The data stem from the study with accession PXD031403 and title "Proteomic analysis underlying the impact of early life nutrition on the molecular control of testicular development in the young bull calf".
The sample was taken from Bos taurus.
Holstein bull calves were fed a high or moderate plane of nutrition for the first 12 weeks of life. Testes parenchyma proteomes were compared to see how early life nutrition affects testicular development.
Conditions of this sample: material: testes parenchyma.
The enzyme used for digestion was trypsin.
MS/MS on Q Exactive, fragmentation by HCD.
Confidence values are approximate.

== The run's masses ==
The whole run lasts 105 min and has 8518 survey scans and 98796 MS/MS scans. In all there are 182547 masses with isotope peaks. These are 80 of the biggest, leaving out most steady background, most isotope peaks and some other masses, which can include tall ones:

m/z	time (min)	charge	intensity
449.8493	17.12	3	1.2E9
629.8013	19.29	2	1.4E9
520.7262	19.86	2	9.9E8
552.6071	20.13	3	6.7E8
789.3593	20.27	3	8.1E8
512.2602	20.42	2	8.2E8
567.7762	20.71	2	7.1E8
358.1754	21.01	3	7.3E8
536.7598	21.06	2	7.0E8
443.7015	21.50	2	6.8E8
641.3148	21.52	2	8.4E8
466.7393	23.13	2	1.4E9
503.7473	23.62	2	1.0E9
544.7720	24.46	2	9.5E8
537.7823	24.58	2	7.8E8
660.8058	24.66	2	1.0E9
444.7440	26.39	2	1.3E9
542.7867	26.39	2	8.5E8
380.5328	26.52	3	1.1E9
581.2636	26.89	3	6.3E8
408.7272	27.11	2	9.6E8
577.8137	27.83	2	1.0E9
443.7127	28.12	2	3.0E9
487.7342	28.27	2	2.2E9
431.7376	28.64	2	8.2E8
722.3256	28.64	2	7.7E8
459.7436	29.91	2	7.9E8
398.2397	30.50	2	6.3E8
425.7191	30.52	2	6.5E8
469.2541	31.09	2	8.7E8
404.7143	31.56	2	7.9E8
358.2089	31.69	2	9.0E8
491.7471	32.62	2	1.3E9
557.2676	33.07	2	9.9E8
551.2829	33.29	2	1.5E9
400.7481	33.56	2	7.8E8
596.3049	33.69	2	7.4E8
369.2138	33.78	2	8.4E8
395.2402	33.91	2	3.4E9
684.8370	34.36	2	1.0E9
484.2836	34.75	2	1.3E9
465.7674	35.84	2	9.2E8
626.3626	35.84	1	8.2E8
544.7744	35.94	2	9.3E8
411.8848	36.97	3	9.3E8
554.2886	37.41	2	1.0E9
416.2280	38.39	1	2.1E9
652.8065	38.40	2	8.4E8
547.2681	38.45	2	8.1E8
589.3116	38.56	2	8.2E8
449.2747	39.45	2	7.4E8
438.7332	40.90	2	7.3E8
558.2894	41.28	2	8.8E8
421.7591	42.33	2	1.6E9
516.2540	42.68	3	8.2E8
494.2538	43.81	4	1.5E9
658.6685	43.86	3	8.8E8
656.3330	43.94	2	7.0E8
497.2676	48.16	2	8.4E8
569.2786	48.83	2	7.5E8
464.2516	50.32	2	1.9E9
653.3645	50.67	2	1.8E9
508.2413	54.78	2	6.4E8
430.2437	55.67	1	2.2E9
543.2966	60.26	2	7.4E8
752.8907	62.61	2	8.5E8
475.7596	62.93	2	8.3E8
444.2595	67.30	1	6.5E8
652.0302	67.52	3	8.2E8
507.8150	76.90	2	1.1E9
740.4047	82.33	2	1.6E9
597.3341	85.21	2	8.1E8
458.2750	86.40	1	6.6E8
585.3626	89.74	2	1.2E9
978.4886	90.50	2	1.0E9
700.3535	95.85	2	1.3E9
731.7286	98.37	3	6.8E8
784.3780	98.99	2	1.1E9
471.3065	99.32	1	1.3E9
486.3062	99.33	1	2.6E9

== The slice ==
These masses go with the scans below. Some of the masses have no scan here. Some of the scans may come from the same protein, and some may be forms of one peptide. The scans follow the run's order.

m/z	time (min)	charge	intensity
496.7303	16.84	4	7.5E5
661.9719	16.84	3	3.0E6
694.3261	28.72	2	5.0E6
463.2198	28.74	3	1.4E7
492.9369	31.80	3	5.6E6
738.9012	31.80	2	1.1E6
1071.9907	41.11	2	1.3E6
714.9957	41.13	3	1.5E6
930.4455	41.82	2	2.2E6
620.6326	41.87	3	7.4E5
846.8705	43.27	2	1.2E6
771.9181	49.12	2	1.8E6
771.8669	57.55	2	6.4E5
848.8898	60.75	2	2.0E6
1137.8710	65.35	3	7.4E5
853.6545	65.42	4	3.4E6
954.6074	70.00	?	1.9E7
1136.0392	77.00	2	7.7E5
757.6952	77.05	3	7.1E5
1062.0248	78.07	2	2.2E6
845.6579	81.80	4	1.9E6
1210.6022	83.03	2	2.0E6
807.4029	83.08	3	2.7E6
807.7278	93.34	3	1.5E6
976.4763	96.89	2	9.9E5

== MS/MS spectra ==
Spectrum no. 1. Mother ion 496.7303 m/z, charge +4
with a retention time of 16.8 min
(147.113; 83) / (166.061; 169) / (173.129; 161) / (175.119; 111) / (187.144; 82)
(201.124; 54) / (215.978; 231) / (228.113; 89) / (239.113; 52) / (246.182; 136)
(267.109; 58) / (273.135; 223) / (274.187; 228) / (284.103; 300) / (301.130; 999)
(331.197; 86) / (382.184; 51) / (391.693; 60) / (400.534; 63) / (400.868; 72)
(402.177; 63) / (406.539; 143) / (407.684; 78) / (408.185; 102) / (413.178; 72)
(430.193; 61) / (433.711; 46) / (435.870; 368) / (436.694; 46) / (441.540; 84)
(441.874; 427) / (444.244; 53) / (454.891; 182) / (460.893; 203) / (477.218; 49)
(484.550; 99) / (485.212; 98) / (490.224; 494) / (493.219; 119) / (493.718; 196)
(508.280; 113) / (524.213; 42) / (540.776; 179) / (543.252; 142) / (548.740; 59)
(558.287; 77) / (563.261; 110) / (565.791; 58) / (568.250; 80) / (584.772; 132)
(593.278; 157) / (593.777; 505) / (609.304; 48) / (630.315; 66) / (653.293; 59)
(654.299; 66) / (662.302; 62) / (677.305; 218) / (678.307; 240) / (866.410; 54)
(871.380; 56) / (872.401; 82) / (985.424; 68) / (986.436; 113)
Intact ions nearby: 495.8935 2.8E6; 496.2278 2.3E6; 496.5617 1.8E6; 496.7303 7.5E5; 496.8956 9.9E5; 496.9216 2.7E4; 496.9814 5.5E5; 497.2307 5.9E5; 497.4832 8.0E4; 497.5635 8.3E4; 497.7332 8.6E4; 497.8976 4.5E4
Call: HEEQSNEDTRVAEQPSK
Certainty: probable, 90%
Protein: TP53-binding protein 1 (TP53BP1, E1BDS6)
Interpreted peaks:
(147.113; 83) y1 / (166.061; 169) none / (173.129; 161) none / (175.119; 111) none / (187.144; 82) none
(201.124; 54) none / (215.978; 231) none / (228.113; 89) none / (239.113; 52) a2 / (246.182; 136) none
(267.109; 58) b2 / (273.135; 223) none / (274.187; 228) none / (284.103; 300) none / (301.130; 999) none
(331.197; 86) y3 / (382.184; 51) none / (391.693; 60) none / (400.534; 63) none / (400.868; 72) none
(402.177; 63) none / (406.539; 143) none / (407.684; 78) none / (408.185; 102) none / (413.178; 72) none
(430.193; 61) none / (433.711; 46) none / (435.870; 368) none / (436.694; 46) none / (441.540; 84) none
(441.874; 427) none / (444.244; 53) none / (454.891; 182) none / (460.893; 203) none / (477.218; 49) none
(484.550; 99) none / (485.212; 98) none / (490.224; 494) none / (493.219; 119) none / (493.718; 196) none
(508.280; 113) y9²⁺ / (524.213; 42) b4 / (540.776; 179) none / (543.252; 142) none / (548.740; 59) none
(558.287; 77) none / (563.261; 110) none / (565.791; 58) y10²⁺ / (568.250; 80) none / (584.772; 132) none
(593.278; 157) none / (593.777; 505) none / (609.304; 48) none / (630.315; 66) y11²⁺ / (653.293; 59) none
(654.299; 66) none / (662.302; 62) none / (677.305; 218) none / (678.307; 240) none / (866.410; 54) none
(871.380; 56) none / (872.401; 82) none / (985.424; 68) none / (986.436; 113) none

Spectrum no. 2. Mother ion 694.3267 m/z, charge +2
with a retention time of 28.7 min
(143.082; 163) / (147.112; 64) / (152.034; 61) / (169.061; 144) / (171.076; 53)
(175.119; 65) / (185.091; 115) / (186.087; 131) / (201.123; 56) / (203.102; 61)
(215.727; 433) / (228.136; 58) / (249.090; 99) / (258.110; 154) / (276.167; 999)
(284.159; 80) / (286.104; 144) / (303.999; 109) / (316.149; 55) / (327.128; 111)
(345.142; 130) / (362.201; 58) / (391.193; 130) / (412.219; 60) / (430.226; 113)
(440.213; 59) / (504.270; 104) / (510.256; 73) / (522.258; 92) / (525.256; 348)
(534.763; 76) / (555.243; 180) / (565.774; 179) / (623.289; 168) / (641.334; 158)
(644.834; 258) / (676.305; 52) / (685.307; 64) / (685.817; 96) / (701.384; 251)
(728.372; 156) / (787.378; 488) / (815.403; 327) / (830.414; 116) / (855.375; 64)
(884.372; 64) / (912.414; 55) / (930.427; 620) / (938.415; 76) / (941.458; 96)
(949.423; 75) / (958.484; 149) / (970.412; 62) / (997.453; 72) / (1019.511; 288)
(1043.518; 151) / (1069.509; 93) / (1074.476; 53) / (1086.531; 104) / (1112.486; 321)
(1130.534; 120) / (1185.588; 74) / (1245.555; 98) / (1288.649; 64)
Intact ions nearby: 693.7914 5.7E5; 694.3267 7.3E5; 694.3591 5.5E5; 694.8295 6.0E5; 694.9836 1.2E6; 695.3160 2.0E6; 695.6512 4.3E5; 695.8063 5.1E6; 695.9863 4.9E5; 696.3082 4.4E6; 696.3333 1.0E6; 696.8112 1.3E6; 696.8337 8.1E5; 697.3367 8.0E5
Call: AADSLDSSHLDTR
Certainty: confident, 99%
Protein: TP53-binding protein 1 (TP53BP1, E1BDS6)
Interpreted peaks:
(143.082; 163) b2 / (147.112; 64) none / (152.034; 61) none / (169.061; 144) none / (171.076; 53) none
(175.119; 65) y1 / (185.091; 115) none / (186.087; 131) none / (201.123; 56) int. SL / (203.102; 61) none
(215.727; 433) none / (228.136; 58) none / (249.090; 99) none / (258.110; 154) b3 / (276.167; 999) y2
(284.159; 80) none / (286.104; 144) none / (303.999; 109) none / (316.149; 55) int. DSL / (327.128; 111) b4-H2O
(345.142; 130) b4 / (362.201; 58) none / (391.193; 130) y3 / (412.219; 60) none / (430.226; 113) none
(440.213; 59) b5-H2O / (504.270; 104) y4 / (510.256; 73) none / (522.258; 92) y9²⁺ / (525.256; 348) none
(534.763; 76) none / (555.243; 180) b6-H2O / (565.774; 179) y10²⁺ / (623.289; 168) y11²⁺ / (641.334; 158) y5
(644.834; 258) none / (676.305; 52) none / (685.307; 64) none / (685.817; 96) p-NH3²⁺ / (701.384; 251) none
(728.372; 156) y6 / (787.378; 488) none / (815.403; 327) y7 / (830.414; 116) none / (855.375; 64) none
(884.372; 64) b9 / (912.414; 55) y8-H2O / (930.427; 620) y8 / (938.415; 76) none / (941.458; 96) none
(949.423; 75) none / (958.484; 149) none / (970.412; 62) none / (997.453; 72) b10 / (1019.511; 288) none
(1043.518; 151) y9 / (1069.509; 93) none / (1074.476; 53) none / (1086.531; 104) none / (1112.486; 321) b11
(1130.534; 120) y10 / (1185.588; 74) none / (1245.555; 98) y11 / (1288.649; 64) none

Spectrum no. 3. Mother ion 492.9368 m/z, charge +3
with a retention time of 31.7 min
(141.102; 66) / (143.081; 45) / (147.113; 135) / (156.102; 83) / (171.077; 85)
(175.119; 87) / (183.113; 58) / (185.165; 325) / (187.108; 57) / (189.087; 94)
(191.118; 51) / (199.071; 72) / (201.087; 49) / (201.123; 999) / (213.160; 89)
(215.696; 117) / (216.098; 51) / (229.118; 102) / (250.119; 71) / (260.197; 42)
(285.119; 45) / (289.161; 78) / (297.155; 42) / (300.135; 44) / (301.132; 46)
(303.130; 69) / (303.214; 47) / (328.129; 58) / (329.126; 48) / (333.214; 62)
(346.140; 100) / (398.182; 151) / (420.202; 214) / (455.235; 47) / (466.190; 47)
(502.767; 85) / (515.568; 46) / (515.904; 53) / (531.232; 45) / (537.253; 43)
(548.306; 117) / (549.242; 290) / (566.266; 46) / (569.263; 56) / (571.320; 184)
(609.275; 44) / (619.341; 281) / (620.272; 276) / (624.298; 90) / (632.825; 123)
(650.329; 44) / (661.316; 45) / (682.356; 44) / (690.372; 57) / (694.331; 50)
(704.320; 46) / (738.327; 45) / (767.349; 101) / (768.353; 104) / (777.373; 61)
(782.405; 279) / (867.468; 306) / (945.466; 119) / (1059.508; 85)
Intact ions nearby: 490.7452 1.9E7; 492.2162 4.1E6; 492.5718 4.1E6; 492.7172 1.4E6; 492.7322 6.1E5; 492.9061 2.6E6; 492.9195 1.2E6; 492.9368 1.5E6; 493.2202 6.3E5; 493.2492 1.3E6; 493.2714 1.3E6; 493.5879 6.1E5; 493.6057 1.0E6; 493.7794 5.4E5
Call: VLPYHPAQPGQAAK
Certainty: probable, 90%
Protein: Hexosyltransferase (CHPF, E1BMM8)
Interpreted peaks:
(141.102; 66) none / (143.081; 45) none / (147.113; 135) y1 / (156.102; 83) none / (171.077; 85) none
(175.119; 87) none / (183.113; 58) none / (185.165; 325) a2 / (187.108; 57) none / (189.087; 94) none
(191.118; 51) none / (199.071; 72) none / (201.087; 49) none / (201.123; 999) y2-NH3 / (213.160; 89) b2
(215.696; 117) none / (216.098; 51) none / (229.118; 102) none / (250.119; 71) none / (260.197; 42) none
(285.119; 45) none / (289.161; 78) none / (297.155; 42) int. PAQ / (300.135; 44) none / (301.132; 46) none
(303.130; 69) none / (303.214; 47) none / (328.129; 58) none / (329.126; 48) none / (333.214; 62) none
(346.140; 100) none / (398.182; 151) int. PYH / (420.202; 214) none / (455.235; 47) none / (466.190; 47) none
(502.767; 85) y10²⁺ / (515.568; 46) none / (515.904; 53) none / (531.232; 45) none / (537.253; 43) none
(548.306; 117) none / (549.242; 290) none / (566.266; 46) none / (569.263; 56) none / (571.320; 184) y6
(609.275; 44) none / (619.341; 281) none / (620.272; 276) none / (624.298; 90) none / (632.825; 123) y12²⁺
(650.329; 44) none / (661.316; 45) none / (682.356; 44) y7-NH3 / (690.372; 57) none / (694.331; 50) int. PYHPAQ
(704.320; 46) none / (738.327; 45) none / (767.349; 101) none / (768.353; 104) none / (777.373; 61) none
(782.405; 279) none / (867.468; 306) y9 / (945.466; 119) none / (1059.508; 85) none

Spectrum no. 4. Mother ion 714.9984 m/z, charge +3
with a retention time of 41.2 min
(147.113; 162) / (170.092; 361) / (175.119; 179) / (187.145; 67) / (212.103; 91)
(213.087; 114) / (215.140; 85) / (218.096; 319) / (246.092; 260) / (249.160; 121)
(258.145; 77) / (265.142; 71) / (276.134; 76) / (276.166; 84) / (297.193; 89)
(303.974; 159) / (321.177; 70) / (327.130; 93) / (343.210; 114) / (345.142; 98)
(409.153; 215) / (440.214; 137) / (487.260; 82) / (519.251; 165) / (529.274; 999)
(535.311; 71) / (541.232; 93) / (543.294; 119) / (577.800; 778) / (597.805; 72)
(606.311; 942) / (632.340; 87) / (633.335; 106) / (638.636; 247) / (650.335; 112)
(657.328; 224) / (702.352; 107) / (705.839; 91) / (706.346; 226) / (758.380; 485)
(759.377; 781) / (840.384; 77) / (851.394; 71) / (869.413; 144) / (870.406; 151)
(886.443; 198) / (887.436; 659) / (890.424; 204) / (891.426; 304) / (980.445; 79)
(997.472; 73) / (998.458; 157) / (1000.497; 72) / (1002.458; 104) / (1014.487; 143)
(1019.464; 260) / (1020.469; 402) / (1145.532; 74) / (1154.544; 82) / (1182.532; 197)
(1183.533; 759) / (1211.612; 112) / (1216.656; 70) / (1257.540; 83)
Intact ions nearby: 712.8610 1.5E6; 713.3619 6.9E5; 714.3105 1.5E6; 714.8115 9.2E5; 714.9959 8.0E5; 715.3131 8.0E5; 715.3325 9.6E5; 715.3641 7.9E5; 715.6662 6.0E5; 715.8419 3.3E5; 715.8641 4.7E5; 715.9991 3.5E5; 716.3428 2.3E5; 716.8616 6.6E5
Call: ADGTLGPEQEMQQTQPQER
Certainty: confident, 99%
Protein: TP53-binding protein 1 (TP53BP1, E1BDS6)
Interpreted peaks:
(147.113; 162) none / (170.092; 361) none / (175.119; 179) y1 / (187.145; 67) none / (212.103; 91) none
(213.087; 114) none / (215.140; 85) none / (218.096; 319) none / (246.092; 260) none / (249.160; 121) none
(258.145; 77) none / (265.142; 71) y4²⁺ / (276.134; 76) none / (276.166; 84) none / (297.193; 89) none
(303.974; 159) none / (321.177; 70) none / (327.130; 93) b4-H2O / (343.210; 114) none / (345.142; 98) b4
(409.153; 215) none / (440.214; 137) b5-H2O / (487.260; 82) none / (519.251; 165) none / (529.274; 999) y4
(535.311; 71) none / (541.232; 93) none / (543.294; 119) none / (577.800; 778) none / (597.805; 72) none
(606.311; 942) none / (632.340; 87) none / (633.335; 106) none / (638.636; 247) none / (650.335; 112) none
(657.328; 224) y5 / (702.352; 107) none / (705.839; 91) none / (706.346; 226) none / (758.380; 485) y6
(759.377; 781) none / (840.384; 77) none / (851.394; 71) b9-H2O / (869.413; 144) b9 / (870.406; 151) none
(886.443; 198) y7 / (887.436; 659) none / (890.424; 204) none / (891.426; 304) y15-NH3²⁺ / (980.445; 79) b10-H2O
(997.472; 73) y8-NH3 / (998.458; 157) b10 / (1000.497; 72) none / (1002.458; 104) none / (1014.487; 143) y8
(1019.464; 260) none / (1020.469; 402) none / (1145.532; 74) y9 / (1154.544; 82) none / (1182.532; 197) none
(1183.533; 759) none / (1211.612; 112) none / (1216.656; 70) none / (1257.540; 83) b12
Probable second peptide in the scan: NMYEEEINETR (2+), giving b2 246.092, y2 276.166, b3 409.153, y4 519.251, y5 632.340, y7 890.424, y8 1019.464, y9 1182.532

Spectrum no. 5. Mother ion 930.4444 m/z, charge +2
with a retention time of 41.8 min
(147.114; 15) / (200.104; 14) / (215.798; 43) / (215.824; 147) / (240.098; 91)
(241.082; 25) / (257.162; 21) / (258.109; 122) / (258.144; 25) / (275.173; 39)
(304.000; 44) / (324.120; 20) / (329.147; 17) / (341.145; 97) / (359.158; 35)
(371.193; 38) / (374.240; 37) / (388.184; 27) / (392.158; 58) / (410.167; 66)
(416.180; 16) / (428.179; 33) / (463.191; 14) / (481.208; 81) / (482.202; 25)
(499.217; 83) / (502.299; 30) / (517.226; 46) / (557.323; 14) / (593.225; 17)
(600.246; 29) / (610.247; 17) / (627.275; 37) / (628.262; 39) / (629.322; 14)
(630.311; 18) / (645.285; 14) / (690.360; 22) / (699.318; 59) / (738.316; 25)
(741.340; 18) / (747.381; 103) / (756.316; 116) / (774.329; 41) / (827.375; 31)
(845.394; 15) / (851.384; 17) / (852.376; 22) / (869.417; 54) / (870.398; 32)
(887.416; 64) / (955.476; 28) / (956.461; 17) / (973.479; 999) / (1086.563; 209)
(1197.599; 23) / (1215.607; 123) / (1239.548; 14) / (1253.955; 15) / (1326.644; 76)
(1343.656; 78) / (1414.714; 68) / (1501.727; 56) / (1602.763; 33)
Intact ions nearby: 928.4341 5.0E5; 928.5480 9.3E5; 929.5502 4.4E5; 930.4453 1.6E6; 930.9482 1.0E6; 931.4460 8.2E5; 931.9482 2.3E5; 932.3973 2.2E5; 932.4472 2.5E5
Call: EQTSAQELPEGGMQVQK
Certainty: confident, 99%
Protein: TP53-binding protein 1 (TP53BP1, E1BDS6)
Interpreted peaks:
(147.114; 15) y1 / (200.104; 14) int. AQ / (215.798; 43) none / (215.824; 147) none / (240.098; 91) b2-H2O
(241.082; 25) b2-NH3 / (257.162; 21) y2-H2O / (258.109; 122) b2 / (258.144; 25) y2-NH3 / (275.173; 39) y2
(304.000; 44) none / (324.120; 20) none / (329.147; 17) int. AQE / (341.145; 97) b3-H2O / (359.158; 35) b3
(371.193; 38) int. QEL / (374.240; 37) y3 / (388.184; 27) int. QTSA / (392.158; 58) none / (410.167; 66) none
(416.180; 16) int. SAQE / (428.179; 33) b4-H2O / (463.191; 14) none / (481.208; 81) none / (482.202; 25) none
(499.217; 83) b5-H2O / (502.299; 30) y4 / (517.226; 46) b5 / (557.323; 14) none / (593.225; 17) none
(600.246; 29) int. PEGGMQ / (610.247; 17) none / (627.275; 37) b6-H2O / (628.262; 39) b6-NH3 / (629.322; 14) none
(630.311; 18) none / (645.285; 14) b6 / (690.360; 22) y6 / (699.318; 59) none / (738.316; 25) none
(741.340; 18) none / (747.381; 103) y7 / (756.316; 116) b7-H2O / (774.329; 41) b7 / (827.375; 31) none
(845.394; 15) none / (851.384; 17) none / (852.376; 22) none / (869.417; 54) none / (870.398; 32) none
(887.416; 64) b8 / (955.476; 28) y9-H2O / (956.461; 17) y9-NH3 / (973.479; 999) y9 / (1086.563; 209) y10
(1197.599; 23) y11-H2O / (1215.607; 123) y11 / (1239.548; 14) none / (1253.955; 15) none / (1326.644; 76) y12-NH3
(1343.656; 78) y12 / (1414.714; 68) y13 / (1501.727; 56) y14 / (1602.763; 33) none

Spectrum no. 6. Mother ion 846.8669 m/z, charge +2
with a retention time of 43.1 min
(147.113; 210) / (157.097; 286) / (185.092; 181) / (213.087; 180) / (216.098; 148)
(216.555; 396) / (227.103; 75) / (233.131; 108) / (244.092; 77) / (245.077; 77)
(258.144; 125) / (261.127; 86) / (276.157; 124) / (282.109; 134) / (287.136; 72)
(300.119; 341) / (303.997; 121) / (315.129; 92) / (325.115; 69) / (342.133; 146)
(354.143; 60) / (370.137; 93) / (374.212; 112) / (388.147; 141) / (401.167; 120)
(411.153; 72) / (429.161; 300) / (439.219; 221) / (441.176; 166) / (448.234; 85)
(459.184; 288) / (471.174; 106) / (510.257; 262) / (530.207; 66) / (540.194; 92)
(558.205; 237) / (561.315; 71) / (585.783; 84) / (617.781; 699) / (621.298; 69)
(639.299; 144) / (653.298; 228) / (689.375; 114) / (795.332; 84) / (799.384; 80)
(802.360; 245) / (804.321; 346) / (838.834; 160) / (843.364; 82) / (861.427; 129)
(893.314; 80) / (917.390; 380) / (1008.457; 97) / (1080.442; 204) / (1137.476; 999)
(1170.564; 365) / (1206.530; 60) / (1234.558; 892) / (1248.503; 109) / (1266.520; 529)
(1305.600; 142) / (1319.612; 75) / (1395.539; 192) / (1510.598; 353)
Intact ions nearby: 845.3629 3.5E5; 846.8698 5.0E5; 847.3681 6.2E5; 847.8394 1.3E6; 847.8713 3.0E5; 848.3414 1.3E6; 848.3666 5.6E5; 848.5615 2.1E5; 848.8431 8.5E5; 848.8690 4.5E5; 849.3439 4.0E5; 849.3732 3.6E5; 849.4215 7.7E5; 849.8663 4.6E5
Call: GDSGAAPEM(+15.99)GDQLC(+57.02)LR
Certainty: probable, 90%
Protein: TP53-binding protein 1 (TP53BP1, E1BDS6)
Interpreted peaks:
(147.113; 210) none / (157.097; 286) none / (185.092; 181) none / (213.087; 180) none / (216.098; 148) int. SGA
(216.555; 396) none / (227.103; 75) none / (233.131; 108) none / (244.092; 77) none / (245.077; 77) none
(258.144; 125) none / (261.127; 86) none / (276.157; 124) none / (282.109; 134) none / (287.136; 72) int. SGAA
(300.119; 341) none / (303.997; 121) none / (315.129; 92) none / (325.115; 69) none / (342.133; 146) none
(354.143; 60) none / (370.137; 93) b5-H2O / (374.212; 112) none / (388.147; 141) b5 / (401.167; 120) none
(411.153; 72) none / (429.161; 300) none / (439.219; 221) none / (441.176; 166) b6-H2O / (448.234; 85) y3
(459.184; 288) b6 / (471.174; 106) none / (510.257; 262) none / (530.207; 66) none / (540.194; 92) none
(558.205; 237) none / (561.315; 71) y4 / (585.783; 84) y10-CH4SO²⁺ / (617.781; 699) y10²⁺ / (621.298; 69) y11-CH4SO²⁺
(639.299; 144) none / (653.298; 228) y11²⁺ / (689.375; 114) y5 / (795.332; 84) none / (799.384; 80) none
(802.360; 245) none / (804.321; 346) none / (838.834; 160) none / (843.364; 82) none / (861.427; 129) y7
(893.314; 80) none / (917.390; 380) none / (1008.457; 97) y8 / (1080.442; 204) none / (1137.476; 999) none
(1170.564; 365) y10-CH4SO / (1206.530; 60) none / (1234.558; 892) y10 / (1248.503; 109) none / (1266.520; 529) none
(1305.600; 142) y11 / (1319.612; 75) none / (1395.539; 192) none / (1510.598; 353) none
Probable second peptide in the scan: SPDEEGYDYEAYEK (2+), giving y1 147.113, b2 185.092, y2 276.157, b3 300.119, b4 429.161, y3 439.219, y4 510.257, b5 558.205, y5 639.299, y6 802.360, b8 893.314, y7 917.390, y9 1137.476, y10 1266.520

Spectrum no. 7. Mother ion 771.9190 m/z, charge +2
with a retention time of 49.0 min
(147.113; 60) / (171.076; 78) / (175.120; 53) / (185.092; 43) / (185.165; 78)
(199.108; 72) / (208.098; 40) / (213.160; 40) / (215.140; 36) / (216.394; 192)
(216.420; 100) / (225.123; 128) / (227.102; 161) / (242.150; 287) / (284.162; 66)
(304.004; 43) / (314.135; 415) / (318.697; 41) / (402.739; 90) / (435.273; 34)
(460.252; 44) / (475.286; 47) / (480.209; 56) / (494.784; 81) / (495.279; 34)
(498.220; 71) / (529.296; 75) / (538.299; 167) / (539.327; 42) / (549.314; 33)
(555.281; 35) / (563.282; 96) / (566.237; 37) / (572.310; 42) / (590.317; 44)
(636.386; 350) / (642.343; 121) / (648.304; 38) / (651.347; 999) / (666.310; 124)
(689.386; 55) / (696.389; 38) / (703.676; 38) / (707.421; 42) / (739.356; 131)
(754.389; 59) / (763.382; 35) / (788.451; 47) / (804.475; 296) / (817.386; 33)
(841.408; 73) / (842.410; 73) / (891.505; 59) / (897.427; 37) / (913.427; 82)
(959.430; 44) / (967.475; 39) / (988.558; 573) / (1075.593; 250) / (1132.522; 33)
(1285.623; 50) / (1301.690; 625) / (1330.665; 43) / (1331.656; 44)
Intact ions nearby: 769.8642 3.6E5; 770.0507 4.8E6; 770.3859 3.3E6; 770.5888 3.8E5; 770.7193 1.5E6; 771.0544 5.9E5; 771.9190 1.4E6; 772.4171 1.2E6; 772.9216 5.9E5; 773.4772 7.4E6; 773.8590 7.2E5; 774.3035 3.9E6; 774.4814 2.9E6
Call: LQPESPSPAPPPGLR
Certainty: confident, 99%
Protein: Spindlin interactor and repressor of chromatin binding (SPINDOC, A0AAA9TQY3)
Interpreted peaks:
(147.113; 60) none / (171.076; 78) none / (175.120; 53) y1 / (185.092; 43) int. SP / (185.165; 78) none
(199.108; 72) int. PE-CO / (208.098; 40) none / (213.160; 40) none / (215.140; 36) none / (216.394; 192) none
(216.420; 100) none / (225.123; 128) b2-NH3 / (227.102; 161) int. PE / (242.150; 287) b2 / (284.162; 66) none
(304.004; 43) none / (314.135; 415) int. PES / (318.697; 41) none / (402.739; 90) y8²⁺ / (435.273; 34) none
(460.252; 44) none / (475.286; 47) none / (480.209; 56) none / (494.784; 81) y10²⁺ / (495.279; 34) none
(498.220; 71) int. PESPS / (529.296; 75) y11-H2O²⁺ / (538.299; 167) y11²⁺ / (539.327; 42) y5 / (549.314; 33) none
(555.281; 35) b5 / (563.282; 96) none / (566.237; 37) none / (572.310; 42) none / (590.317; 44) none
(636.386; 350) y6 / (642.343; 121) y13-H2O²⁺ / (648.304; 38) none / (651.347; 999) y13²⁺ / (666.310; 124) none
(689.386; 55) none / (696.389; 38) none / (703.676; 38) none / (707.421; 42) y7 / (739.356; 131) b7
(754.389; 59) none / (763.382; 35) none / (788.451; 47) none / (804.475; 296) y8 / (817.386; 33) none
(841.408; 73) none / (842.410; 73) none / (891.505; 59) y9 / (897.427; 37) none / (913.427; 82) none
(959.430; 44) none / (967.475; 39) none / (988.558; 573) y10 / (1075.593; 250) y11 / (1132.522; 33) none
(1285.623; 50) none / (1301.690; 625) y13 / (1330.665; 43) none / (1331.656; 44) none

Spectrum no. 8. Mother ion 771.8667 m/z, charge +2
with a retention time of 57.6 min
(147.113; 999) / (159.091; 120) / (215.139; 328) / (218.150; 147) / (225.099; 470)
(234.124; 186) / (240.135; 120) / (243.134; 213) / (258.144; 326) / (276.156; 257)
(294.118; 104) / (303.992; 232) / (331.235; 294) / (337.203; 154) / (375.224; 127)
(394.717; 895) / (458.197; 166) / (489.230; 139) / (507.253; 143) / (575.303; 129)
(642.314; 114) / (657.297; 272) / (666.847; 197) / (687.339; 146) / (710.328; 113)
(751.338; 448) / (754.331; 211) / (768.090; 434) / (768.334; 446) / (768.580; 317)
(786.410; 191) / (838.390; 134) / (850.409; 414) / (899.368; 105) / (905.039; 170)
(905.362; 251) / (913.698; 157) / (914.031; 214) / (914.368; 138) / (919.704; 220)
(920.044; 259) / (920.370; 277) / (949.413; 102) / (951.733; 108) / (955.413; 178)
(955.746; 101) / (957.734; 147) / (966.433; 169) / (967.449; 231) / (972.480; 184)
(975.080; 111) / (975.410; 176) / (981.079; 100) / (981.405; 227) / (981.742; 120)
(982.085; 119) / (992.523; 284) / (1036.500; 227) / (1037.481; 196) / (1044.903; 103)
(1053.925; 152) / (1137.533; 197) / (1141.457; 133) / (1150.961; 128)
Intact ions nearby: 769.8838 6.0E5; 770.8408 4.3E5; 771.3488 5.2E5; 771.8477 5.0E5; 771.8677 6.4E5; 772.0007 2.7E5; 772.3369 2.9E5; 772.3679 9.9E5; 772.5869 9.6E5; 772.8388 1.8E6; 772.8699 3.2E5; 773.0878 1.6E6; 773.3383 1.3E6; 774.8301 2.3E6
Call: ELYTWVNM(+15.99)QGGTK
Certainty: confident, 99%
Protein: Serine/threonine-protein kinase Nek9 (NEK9, F1MM88)
Interpreted peaks:
(147.113; 999) y1 / (159.091; 120) imm. W / (215.139; 328) a2 / (218.150; 147) none / (225.099; 470) none
(234.124; 186) none / (240.135; 120) none / (243.134; 213) b2 / (258.144; 326) none / (276.156; 257) none
(294.118; 104) none / (303.992; 232) none / (331.235; 294) none / (337.203; 154) none / (375.224; 127) none
(394.717; 895) none / (458.197; 166) none / (489.230; 139) b4-H2O / (507.253; 143) b4 / (575.303; 129) none
(642.314; 114) none / (657.297; 272) none / (666.847; 197) none / (687.339; 146) y7-CH4SO / (710.328; 113) none
(751.338; 448) y7 / (754.331; 211) none / (768.090; 434) none / (768.334; 446) none / (768.580; 317) none
(786.410; 191) y8-CH4SO / (838.390; 134) none / (850.409; 414) y8 / (899.368; 105) none / (905.039; 170) none
(905.362; 251) none / (913.698; 157) none / (914.031; 214) none / (914.368; 138) none / (919.704; 220) none
(920.044; 259) none / (920.370; 277) none / (949.413; 102) none / (951.733; 108) none / (955.413; 178) none
(955.746; 101) none / (957.734; 147) none / (966.433; 169) none / (967.449; 231) none / (972.480; 184) none
(975.080; 111) none / (975.410; 176) none / (981.079; 100) none / (981.405; 227) none / (981.742; 120) none
(982.085; 119) none / (992.523; 284) none / (1036.500; 227) y9 / (1037.481; 196) none / (1044.903; 103) none
(1053.925; 152) none / (1137.533; 197) y10 / (1141.457; 133) none / (1150.961; 128) none

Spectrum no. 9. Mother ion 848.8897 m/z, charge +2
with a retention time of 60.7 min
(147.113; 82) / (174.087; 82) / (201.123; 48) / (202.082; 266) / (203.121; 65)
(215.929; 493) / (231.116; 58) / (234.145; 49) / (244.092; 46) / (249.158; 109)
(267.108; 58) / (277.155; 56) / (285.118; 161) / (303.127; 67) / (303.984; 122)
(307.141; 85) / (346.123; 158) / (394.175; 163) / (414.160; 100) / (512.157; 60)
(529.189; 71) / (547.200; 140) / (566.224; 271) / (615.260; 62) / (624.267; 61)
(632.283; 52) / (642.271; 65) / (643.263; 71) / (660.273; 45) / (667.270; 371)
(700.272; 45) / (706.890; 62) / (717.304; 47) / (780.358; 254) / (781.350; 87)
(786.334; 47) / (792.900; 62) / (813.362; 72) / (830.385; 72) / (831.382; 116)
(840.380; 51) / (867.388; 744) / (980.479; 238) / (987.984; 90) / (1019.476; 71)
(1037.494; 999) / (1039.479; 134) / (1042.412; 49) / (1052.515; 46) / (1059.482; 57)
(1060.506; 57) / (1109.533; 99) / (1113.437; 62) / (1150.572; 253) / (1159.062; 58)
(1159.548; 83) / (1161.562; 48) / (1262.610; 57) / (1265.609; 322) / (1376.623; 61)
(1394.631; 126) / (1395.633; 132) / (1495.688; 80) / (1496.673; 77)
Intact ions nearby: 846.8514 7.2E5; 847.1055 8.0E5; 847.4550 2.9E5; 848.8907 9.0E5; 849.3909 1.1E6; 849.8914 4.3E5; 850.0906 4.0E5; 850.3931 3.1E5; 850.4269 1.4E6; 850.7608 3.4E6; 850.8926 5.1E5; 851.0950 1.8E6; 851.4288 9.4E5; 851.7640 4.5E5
Call: NSTEDLGLSLTGDSC(+57.02)K
Certainty: confident, 99%
Protein: TP53-binding protein 1 (TP53BP1, E1BDS6)
Interpreted peaks:
(147.113; 82) y1 / (174.087; 82) a2 / (201.123; 48) int. LS / (202.082; 266) b2 / (203.121; 65) none
(215.929; 493) none / (231.116; 58) none / (234.145; 49) none / (244.092; 46) none / (249.158; 109) none
(267.108; 58) none / (277.155; 56) none / (285.118; 161) b3-H2O / (303.127; 67) b3 / (303.984; 122) none
(307.141; 85) y2 / (346.123; 158) int. TED / (394.175; 163) y3 / (414.160; 100) b4-H2O / (512.157; 60) none
(529.189; 71) b5-H2O / (547.200; 140) b5 / (566.224; 271) y5 / (615.260; 62) none / (624.267; 61) none
(632.283; 52) none / (642.271; 65) b6-H2O / (643.263; 71) b6-NH3 / (660.273; 45) b6 / (667.270; 371) y6
(700.272; 45) b7-NH3 / (706.890; 62) none / (717.304; 47) b7 / (780.358; 254) y7 / (781.350; 87) none
(786.334; 47) none / (792.900; 62) none / (813.362; 72) b8-NH3 / (830.385; 72) b8 / (831.382; 116) none
(840.380; 51) p-NH3²⁺ / (867.388; 744) y8 / (980.479; 238) y9 / (987.984; 90) none / (1019.476; 71) y10-H2O
(1037.494; 999) y10 / (1039.479; 134) none / (1042.412; 49) none / (1052.515; 46) none / (1059.482; 57) none
(1060.506; 57) none / (1109.533; 99) none / (1113.437; 62) none / (1150.572; 253) y11 / (1159.062; 58) none
(1159.548; 83) none / (1161.562; 48) none / (1262.610; 57) none / (1265.609; 322) y12 / (1376.623; 61) y13-H2O
(1394.631; 126) y13 / (1395.633; 132) y13 isotope / (1495.688; 80) y14 / (1496.673; 77) none

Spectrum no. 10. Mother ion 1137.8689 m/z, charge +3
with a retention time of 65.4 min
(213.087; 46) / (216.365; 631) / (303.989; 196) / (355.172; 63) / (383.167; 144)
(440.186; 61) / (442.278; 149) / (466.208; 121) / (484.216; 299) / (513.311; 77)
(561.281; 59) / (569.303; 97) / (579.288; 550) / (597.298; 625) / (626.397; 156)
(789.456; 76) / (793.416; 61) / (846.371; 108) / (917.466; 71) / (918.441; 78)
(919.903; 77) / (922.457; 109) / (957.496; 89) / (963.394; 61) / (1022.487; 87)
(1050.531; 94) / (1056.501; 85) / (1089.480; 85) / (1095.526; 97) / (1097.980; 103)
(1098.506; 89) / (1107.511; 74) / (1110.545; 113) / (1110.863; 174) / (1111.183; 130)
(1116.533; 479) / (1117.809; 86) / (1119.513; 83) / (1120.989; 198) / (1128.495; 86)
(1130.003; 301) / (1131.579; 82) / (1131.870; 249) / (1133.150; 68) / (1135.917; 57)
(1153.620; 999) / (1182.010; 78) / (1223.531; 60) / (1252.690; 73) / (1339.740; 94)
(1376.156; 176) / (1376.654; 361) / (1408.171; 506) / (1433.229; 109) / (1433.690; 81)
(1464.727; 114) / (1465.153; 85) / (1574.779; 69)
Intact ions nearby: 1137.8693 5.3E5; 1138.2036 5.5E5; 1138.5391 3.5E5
Call: SGTHTLPVEQGDM(+15.99)QGHFSM(+15.99)SVPVESDIAPVAR
Certainty: confident, 99%
Protein: Alpha-2-macroglobulin (A2M, Q7SIH1)
Interpreted peaks:
(213.087; 46) none / (216.365; 631) none / (303.989; 196) none / (355.172; 63) a4 / (383.167; 144) b4
(440.186; 61) none / (442.278; 149) y4 / (466.208; 121) b5-H2O / (484.216; 299) b5 / (513.311; 77) y5
(561.281; 59) none / (569.303; 97) a6 / (579.288; 550) b6-H2O / (597.298; 625) b6 / (626.397; 156) y6
(789.456; 76) none / (793.416; 61) b8 / (846.371; 108) b16²⁺ / (917.466; 71) none / (918.441; 78) none
(919.903; 77) b17²⁺ / (922.457; 109) b9 / (957.496; 89) y9 / (963.394; 61) none / (1022.487; 87) none
(1050.531; 94) b10 / (1056.501; 85) none / (1089.480; 85) none / (1095.526; 97) y20²⁺ / (1097.980; 103) none
(1098.506; 89) none / (1107.511; 74) none / (1110.545; 113) none / (1110.863; 174) none / (1111.183; 130) none
(1116.533; 479) p-CH4SO³⁺ / (1117.809; 86) none / (1119.513; 83) none / (1120.989; 198) b21-H2O²⁺ / (1128.495; 86) none
(1130.003; 301) b21²⁺ / (1131.579; 82) none / (1131.870; 249) p-H2O³⁺ / (1133.150; 68) none / (1135.917; 57) none
(1153.620; 999) y11 / (1182.010; 78) none / (1223.531; 60) none / (1252.690; 73) y12 / (1339.740; 94) y13
(1376.156; 176) y26-CH4SO²⁺ / (1376.654; 361) y26-CH4SO²⁺ isotope / (1408.171; 506) y26²⁺ / (1433.229; 109) none / (1433.690; 81) none
(1464.727; 114) none / (1465.153; 85) none / (1574.779; 69) none

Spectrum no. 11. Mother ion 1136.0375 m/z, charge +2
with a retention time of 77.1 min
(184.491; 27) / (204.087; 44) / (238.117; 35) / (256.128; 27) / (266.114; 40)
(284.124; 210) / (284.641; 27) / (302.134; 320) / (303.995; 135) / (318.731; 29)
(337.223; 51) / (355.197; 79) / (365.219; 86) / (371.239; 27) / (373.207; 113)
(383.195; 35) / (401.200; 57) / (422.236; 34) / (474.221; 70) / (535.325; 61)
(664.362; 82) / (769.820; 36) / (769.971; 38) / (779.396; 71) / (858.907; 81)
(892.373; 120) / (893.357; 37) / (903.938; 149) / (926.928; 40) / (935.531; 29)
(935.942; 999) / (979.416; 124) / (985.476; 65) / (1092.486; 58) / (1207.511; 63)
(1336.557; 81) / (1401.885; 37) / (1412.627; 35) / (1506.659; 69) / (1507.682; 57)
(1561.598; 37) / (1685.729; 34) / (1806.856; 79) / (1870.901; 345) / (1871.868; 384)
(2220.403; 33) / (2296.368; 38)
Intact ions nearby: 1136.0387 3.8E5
Call: ETAVPGPLGIEDISPSM(+15.99)SPDDK
Certainty: probable, 90%
Protein: TP53-binding protein 1 (TP53BP1, E1BDS6)
Interpreted peaks:
(184.491; 27) none / (204.087; 44) none / (238.117; 35) none / (256.128; 27) none / (266.114; 40) none
(284.124; 210) b3-H2O / (284.641; 27) none / (302.134; 320) b3 / (303.995; 135) none / (318.731; 29) none
(337.223; 51) none / (355.197; 79) none / (365.219; 86) int. PGPL / (371.239; 27) none / (373.207; 113) a4
(383.195; 35) b4-H2O / (401.200; 57) b4 / (422.236; 34) none / (474.221; 70) y4 / (535.325; 61) int. PGPLGI
(664.362; 82) none / (769.820; 36) none / (769.971; 38) none / (779.396; 71) none / (858.907; 81) y16²⁺
(892.373; 120) y8 / (893.357; 37) none / (903.938; 149) y18-CH4SO²⁺ / (926.928; 40) y18-H2O²⁺ / (935.531; 29) b10
(935.942; 999) y18²⁺ / (979.416; 124) y9 / (985.476; 65) y19²⁺ / (1092.486; 58) y10 / (1207.511; 63) y11
(1336.557; 81) y12 / (1401.885; 37) none / (1412.627; 35) none / (1506.659; 69) y14 / (1507.682; 57) none
(1561.598; 37) none / (1685.729; 34) none / (1806.856; 79) none / (1870.901; 345) y18 / (1871.868; 384) none
(2220.403; 33) none / (2296.368; 38) none

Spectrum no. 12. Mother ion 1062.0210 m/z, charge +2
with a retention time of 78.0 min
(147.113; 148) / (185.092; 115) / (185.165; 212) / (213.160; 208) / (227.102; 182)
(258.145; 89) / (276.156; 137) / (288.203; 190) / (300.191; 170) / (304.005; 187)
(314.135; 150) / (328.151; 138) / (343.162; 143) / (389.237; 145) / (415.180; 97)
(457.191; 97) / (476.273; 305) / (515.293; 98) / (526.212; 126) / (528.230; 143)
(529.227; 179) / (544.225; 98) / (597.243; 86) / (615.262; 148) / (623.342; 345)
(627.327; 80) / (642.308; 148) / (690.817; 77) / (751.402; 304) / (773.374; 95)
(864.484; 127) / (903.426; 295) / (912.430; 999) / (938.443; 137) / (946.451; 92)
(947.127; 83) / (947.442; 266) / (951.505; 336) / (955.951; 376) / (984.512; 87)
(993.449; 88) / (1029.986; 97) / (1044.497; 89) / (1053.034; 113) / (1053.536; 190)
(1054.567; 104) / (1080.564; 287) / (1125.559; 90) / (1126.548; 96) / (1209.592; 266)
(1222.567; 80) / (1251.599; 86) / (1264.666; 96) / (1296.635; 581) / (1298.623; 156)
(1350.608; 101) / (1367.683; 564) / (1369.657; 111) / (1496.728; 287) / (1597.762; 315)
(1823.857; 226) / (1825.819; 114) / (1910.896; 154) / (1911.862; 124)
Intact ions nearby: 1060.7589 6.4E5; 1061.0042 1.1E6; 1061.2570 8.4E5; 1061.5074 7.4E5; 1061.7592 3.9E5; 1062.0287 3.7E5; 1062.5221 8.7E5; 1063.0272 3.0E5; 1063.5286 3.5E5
Call: LVSPETEASEESLQFSLEK
Certainty: confident, 99%
Protein: TP53-binding protein 1 (TP53BP1, E1BDS6)
Interpreted peaks:
(147.113; 148) y1 / (185.092; 115) int. SP / (185.165; 212) a2 / (213.160; 208) b2 / (227.102; 182) int. PE
(258.145; 89) y2-H2O / (276.156; 137) y2 / (288.203; 190) none / (300.191; 170) b3 / (304.005; 187) none
(314.135; 150) int. SPE / (328.151; 138) int. PET / (343.162; 143) none / (389.237; 145) y3 / (415.180; 97) int. SPET
(457.191; 97) int. PETE / (476.273; 305) y4 / (515.293; 98) none / (526.212; 126) none / (528.230; 143) int. PETEA
(529.227; 179) none / (544.225; 98) none / (597.243; 86) none / (615.262; 148) int. PETEAS / (623.342; 345) y5
(627.327; 80) b6 / (642.308; 148) none / (690.817; 77) none / (751.402; 304) y6 / (773.374; 95) none
(864.484; 127) y7 / (903.426; 295) y16-H2O²⁺ / (912.430; 999) y16²⁺ / (938.443; 137) none / (946.451; 92) none
(947.127; 83) none / (947.442; 266) y17-NH3²⁺ / (951.505; 336) y8 / (955.951; 376) y17²⁺ / (984.512; 87) none
(993.449; 88) none / (1029.986; 97) none / (1044.497; 89) none / (1053.034; 113) p-H2O²⁺ / (1053.536; 190) p-H2O²⁺ isotope
(1054.567; 104) none / (1080.564; 287) y9 / (1125.559; 90) none / (1126.548; 96) none / (1209.592; 266) y10
(1222.567; 80) none / (1251.599; 86) none / (1264.666; 96) none / (1296.635; 581) y11 / (1298.623; 156) none
(1350.608; 101) none / (1367.683; 564) y12 / (1369.657; 111) none / (1496.728; 287) y13 / (1597.762; 315) y14
(1823.857; 226) y16 / (1825.819; 114) none / (1910.896; 154) y17 / (1911.862; 124) none

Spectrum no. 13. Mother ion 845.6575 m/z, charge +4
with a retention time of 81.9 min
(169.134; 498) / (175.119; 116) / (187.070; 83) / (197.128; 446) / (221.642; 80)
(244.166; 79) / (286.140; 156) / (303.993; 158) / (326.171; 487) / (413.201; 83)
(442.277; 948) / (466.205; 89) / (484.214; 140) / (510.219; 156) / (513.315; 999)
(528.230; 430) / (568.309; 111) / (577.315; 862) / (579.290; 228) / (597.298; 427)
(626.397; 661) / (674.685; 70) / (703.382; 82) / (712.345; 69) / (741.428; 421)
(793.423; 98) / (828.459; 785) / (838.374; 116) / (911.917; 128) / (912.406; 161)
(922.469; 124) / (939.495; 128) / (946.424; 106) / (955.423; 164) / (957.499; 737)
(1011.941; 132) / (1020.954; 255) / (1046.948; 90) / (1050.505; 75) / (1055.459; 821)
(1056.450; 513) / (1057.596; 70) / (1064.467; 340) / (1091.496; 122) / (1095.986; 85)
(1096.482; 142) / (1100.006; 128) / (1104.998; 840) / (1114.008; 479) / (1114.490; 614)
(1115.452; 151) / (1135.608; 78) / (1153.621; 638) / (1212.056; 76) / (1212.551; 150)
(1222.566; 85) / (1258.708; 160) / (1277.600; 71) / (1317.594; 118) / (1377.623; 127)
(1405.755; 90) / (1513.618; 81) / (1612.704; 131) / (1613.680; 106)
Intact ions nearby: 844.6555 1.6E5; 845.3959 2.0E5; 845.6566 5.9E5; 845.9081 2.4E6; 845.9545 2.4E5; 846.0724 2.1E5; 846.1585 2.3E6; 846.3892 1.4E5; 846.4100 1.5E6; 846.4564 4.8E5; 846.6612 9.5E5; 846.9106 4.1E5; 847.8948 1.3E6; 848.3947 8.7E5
Compared with scan 10, this peptide measures about 31.98 Da lighter. Shared peaks include that scan's b6, b8, b9, y4, y5, y6, y9 and y11. Moved by the same mass, divided by the ion's charge: scan 10's b21²⁺ to 1114.008.
Call: SGTHTLPVEQGDMQGHFSMSVPVESDIAPVAR
Certainty: confident, 99%
Protein: Alpha-2-macroglobulin (A2M, Q7SIH1)
Interpreted peaks:
(169.134; 498) int. PV-CO / (175.119; 116) y1 / (187.070; 83) none / (197.128; 446) int. PV / (221.642; 80) y4²⁺
(244.166; 79) none / (286.140; 156) none / (303.993; 158) none / (326.171; 487) int. PVE / (413.201; 83) int. PVES
(442.277; 948) y4 / (466.205; 89) b5-H2O / (484.214; 140) b5 / (510.219; 156) none / (513.315; 999) y5
(528.230; 430) int. PVESD / (568.309; 111) y11-H2O²⁺ / (577.315; 862) y11²⁺ / (579.290; 228) b6-H2O / (597.298; 427) b6
(626.397; 661) y6 / (674.685; 70) none / (703.382; 82) none / (712.345; 69) none / (741.428; 421) y7
(793.423; 98) b8 / (828.459; 785) y8 / (838.374; 116) b16²⁺ / (911.917; 128) b17²⁺ / (912.406; 161) none
(922.469; 124) b9 / (939.495; 128) y9-H2O / (946.424; 106) b18-H2O²⁺ / (955.423; 164) b18²⁺ / (957.499; 737) y9
(1011.941; 132) b19-H2O²⁺ / (1020.954; 255) b19²⁺ / (1046.948; 90) none / (1050.505; 75) b10 / (1055.459; 821) b20-H2O²⁺
(1056.450; 513) none / (1057.596; 70) none / (1064.467; 340) b20²⁺ / (1091.496; 122) none / (1095.986; 85) none
(1096.482; 142) none / (1100.006; 128) none / (1104.998; 840) b21-H2O²⁺ / (1114.008; 479) b21²⁺ / (1114.490; 614) none
(1115.452; 151) none / (1135.608; 78) y11-H2O / (1153.621; 638) y11 / (1212.056; 76) b23²⁺ / (1212.551; 150) b23²⁺ isotope
(1222.566; 85) b12 / (1258.708; 160) none / (1277.600; 71) none / (1317.594; 118) none / (1377.623; 127) b26²⁺
(1405.755; 90) none / (1513.618; 81) none / (1612.704; 131) none / (1613.680; 106) none

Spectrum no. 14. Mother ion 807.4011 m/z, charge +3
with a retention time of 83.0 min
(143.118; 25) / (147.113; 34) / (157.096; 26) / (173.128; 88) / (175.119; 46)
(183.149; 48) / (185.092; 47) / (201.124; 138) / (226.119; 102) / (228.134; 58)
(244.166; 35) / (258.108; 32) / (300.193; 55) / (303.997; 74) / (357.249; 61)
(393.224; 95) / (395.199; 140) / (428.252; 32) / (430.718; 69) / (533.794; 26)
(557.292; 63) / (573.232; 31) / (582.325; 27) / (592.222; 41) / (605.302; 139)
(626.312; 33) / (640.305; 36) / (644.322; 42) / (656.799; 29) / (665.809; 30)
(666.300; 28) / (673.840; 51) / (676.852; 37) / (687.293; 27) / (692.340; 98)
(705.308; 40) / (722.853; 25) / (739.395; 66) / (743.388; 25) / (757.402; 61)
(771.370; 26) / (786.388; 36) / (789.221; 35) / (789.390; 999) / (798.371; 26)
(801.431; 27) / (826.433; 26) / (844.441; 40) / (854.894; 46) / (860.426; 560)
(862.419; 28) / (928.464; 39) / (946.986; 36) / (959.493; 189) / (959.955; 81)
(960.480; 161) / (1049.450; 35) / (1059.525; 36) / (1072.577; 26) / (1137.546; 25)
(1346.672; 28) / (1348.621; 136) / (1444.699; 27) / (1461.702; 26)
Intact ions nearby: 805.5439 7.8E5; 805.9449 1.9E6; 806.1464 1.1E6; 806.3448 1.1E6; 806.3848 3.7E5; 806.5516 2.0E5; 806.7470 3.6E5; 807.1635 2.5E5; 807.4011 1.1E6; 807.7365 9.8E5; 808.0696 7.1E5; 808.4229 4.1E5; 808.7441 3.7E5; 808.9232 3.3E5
Call: SLVQESLSTNSSDLVAPSPDAFR
Certainty: confident, 99%
Protein: TP53-binding protein 1 (TP53BP1, E1BDS6)
Interpreted peaks:
(143.118; 25) none / (147.113; 34) none / (157.096; 26) int. PS-CO / (173.128; 88) a2 / (175.119; 46) y1
(183.149; 48) none / (185.092; 47) int. PS / (201.124; 138) b2 / (226.119; 102) none / (228.134; 58) int. VQ
(244.166; 35) none / (258.108; 32) int. QE / (300.193; 55) b3 / (303.997; 74) none / (357.249; 61) none
(393.224; 95) y3 / (395.199; 140) y7²⁺ / (428.252; 32) b4 / (430.718; 69) y8²⁺ / (533.794; 26) none
(557.292; 63) b5 / (573.232; 31) none / (582.325; 27) none / (592.222; 41) none / (605.302; 139) y5
(626.312; 33) b6-H2O / (640.305; 36) none / (644.322; 42) b6 / (656.799; 29) none / (665.809; 30) none
(666.300; 28) none / (673.840; 51) none / (676.852; 37) none / (687.293; 27) none / (692.340; 98) y6
(705.308; 40) none / (722.853; 25) none / (739.395; 66) b7-H2O / (743.388; 25) none / (757.402; 61) b7
(771.370; 26) y7-H2O / (786.388; 36) none / (789.221; 35) none / (789.390; 999) y7 / (798.371; 26) none
(801.431; 27) none / (826.433; 26) b8-H2O / (844.441; 40) b8 / (854.894; 46) none / (860.426; 560) y8
(862.419; 28) none / (928.464; 39) b9-NH3 / (946.986; 36) none / (959.493; 189) y9 / (959.955; 81) none
(960.480; 161) none / (1049.450; 35) none / (1059.525; 36) b10 / (1072.577; 26) y10 / (1137.546; 25) none
(1346.672; 28) none / (1348.621; 136) b13 / (1444.699; 27) none / (1461.702; 26) b14

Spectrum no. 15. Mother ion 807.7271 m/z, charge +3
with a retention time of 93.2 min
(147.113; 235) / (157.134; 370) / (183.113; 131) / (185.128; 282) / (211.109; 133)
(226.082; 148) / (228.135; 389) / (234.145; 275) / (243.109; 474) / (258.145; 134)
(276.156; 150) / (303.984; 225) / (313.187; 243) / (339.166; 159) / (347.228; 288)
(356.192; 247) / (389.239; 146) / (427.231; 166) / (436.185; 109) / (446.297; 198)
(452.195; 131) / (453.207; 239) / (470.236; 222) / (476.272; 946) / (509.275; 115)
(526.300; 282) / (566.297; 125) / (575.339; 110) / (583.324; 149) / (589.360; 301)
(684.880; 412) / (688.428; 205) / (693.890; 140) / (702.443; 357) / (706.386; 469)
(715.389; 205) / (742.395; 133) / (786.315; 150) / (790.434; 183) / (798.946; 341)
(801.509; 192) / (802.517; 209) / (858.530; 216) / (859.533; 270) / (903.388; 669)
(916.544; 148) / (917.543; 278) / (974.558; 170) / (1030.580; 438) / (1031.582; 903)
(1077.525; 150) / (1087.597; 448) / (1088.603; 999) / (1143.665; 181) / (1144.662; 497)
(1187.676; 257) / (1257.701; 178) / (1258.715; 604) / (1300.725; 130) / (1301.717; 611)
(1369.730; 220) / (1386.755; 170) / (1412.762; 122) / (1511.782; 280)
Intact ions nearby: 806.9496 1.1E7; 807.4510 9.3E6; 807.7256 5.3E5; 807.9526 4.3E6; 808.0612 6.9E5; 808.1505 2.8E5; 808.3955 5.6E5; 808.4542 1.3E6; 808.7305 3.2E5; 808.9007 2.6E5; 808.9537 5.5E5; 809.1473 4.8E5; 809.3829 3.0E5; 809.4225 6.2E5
Call: no reliable match

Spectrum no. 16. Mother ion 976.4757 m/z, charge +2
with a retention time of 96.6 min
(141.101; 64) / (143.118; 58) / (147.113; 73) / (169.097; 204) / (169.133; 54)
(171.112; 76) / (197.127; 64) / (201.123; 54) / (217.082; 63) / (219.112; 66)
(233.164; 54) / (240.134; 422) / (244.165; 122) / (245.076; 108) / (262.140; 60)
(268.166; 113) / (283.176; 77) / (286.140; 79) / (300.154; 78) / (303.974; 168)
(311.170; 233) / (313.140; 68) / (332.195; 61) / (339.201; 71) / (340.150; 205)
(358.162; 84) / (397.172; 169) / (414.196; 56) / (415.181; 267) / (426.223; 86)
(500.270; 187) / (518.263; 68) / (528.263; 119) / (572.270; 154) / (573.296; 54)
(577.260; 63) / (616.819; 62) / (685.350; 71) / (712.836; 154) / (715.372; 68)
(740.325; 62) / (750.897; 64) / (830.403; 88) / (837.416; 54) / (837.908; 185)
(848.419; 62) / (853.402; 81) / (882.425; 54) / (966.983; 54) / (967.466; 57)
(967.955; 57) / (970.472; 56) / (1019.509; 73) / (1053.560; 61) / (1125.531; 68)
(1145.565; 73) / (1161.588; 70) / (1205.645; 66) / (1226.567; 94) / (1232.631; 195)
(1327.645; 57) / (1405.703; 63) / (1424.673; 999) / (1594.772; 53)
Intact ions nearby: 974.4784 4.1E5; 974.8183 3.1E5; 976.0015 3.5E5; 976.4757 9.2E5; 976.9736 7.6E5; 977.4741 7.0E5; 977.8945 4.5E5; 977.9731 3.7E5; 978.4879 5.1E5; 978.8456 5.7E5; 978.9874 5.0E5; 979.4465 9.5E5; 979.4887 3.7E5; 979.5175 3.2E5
Call: EDLGLPTTNYYIYFDK
Certainty: probable, 90%
Protein: All-trans-retinol 13,14-reductase (RETSAT, E1BDK9)
Interpreted peaks:
(141.101; 64) none / (143.118; 58) int. LG-CO / (147.113; 73) y1 / (169.097; 204) none / (169.133; 54) none
(171.112; 76) int. LG / (197.127; 64) none / (201.123; 54) none / (217.082; 63) a2 / (219.112; 66) none
(233.164; 54) none / (240.134; 422) none / (244.165; 122) none / (245.076; 108) b2 / (262.140; 60) y2
(268.166; 113) int. GLP / (283.176; 77) none / (286.140; 79) int. DLG / (300.154; 78) int. PTT / (303.974; 168) none
(311.170; 233) none / (313.140; 68) none / (332.195; 61) none / (339.201; 71) none / (340.150; 205) b3-H2O
(358.162; 84) b3 / (397.172; 169) b4-H2O / (414.196; 56) int. PTTN / (415.181; 267) b4 / (426.223; 86) none
(500.270; 187) a5 / (518.263; 68) none / (528.263; 119) b5 / (572.270; 154) y4 / (573.296; 54) none
(577.260; 63) int. PTTNY / (616.819; 62) none / (685.350; 71) y5 / (712.836; 154) y11²⁺ / (715.372; 68) none
(740.325; 62) int. PTTNYY / (750.897; 64) none / (830.403; 88) y6-H2O / (837.416; 54) none / (837.908; 185) none
(848.419; 62) y6 / (853.402; 81) none / (882.425; 54) none / (966.983; 54) none / (967.466; 57) p-H2O²⁺
(967.955; 57) p-NH3²⁺ / (970.472; 56) none / (1019.509; 73) none / (1053.560; 61) none / (1125.531; 68) y8
(1145.565; 73) none / (1161.588; 70) none / (1205.645; 66) none / (1226.567; 94) y9 / (1232.631; 195) none
(1327.645; 57) none / (1405.703; 63) none / (1424.673; 999) y11 / (1594.772; 53) y13

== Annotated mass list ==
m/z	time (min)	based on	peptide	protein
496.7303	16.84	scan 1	HEEQSNEDTRVAEQPSK	TP53BP1
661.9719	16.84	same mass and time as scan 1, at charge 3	HEEQSNEDTRVAEQPSK	TP53BP1
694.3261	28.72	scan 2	AADSLDSSHLDTR	TP53BP1
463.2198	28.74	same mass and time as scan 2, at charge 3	AADSLDSSHLDTR	TP53BP1
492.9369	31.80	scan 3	VLPYHPAQPGQAAK	CHPF
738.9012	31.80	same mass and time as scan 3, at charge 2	VLPYHPAQPGQAAK	CHPF
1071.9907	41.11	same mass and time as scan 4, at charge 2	ADGTLGPEQEMQQTQPQER	TP53BP1
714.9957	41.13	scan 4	ADGTLGPEQEMQQTQPQER	TP53BP1
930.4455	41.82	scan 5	EQTSAQELPEGGMQVQK	TP53BP1
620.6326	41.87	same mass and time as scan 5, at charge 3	EQTSAQELPEGGMQVQK	TP53BP1
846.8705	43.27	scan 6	GDSGAAPEM(+15.99)GDQLC(+57.02)LR	TP53BP1
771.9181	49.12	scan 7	LQPESPSPAPPPGLR	SPINDOC
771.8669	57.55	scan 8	ELYTWVNM(+15.99)QGGTK	NEK9
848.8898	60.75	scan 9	NSTEDLGLSLTGDSC(+57.02)K	TP53BP1
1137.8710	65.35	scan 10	SGTHTLPVEQGDM(+15.99)QGHFSM(+15.99)SVPVESDIAPVAR	A2M
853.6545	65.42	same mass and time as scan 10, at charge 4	SGTHTLPVEQGDM(+15.99)QGHFSM(+15.99)SVPVESDIAPVAR	A2M
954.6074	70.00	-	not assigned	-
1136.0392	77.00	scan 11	ETAVPGPLGIEDISPSM(+15.99)SPDDK	TP53BP1
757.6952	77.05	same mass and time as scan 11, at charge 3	ETAVPGPLGIEDISPSM(+15.99)SPDDK	TP53BP1
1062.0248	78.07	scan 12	LVSPETEASEESLQFSLEK	TP53BP1
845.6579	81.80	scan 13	SGTHTLPVEQGDMQGHFSMSVPVESDIAPVAR	A2M
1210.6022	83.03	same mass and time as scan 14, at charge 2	SLVQESLSTNSSDLVAPSPDAFR	TP53BP1
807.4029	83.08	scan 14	SLVQESLSTNSSDLVAPSPDAFR	TP53BP1
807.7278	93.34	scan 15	not assigned	-
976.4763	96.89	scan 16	EDLGLPTTNYYIYFDK	RETSAT

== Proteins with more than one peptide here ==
- Scans 1, 2, 4, 5, 6, 9, 11, 12 and 14: 9 peptides of TP53-binding protein 1 (TP53BP1, E1BDS6). These scans cover residues 94-106, 224-240, 272-288, 344-366, 493-508, 834-852, 967-982, 985-1003 and 1407-1428 of its 1966 residues.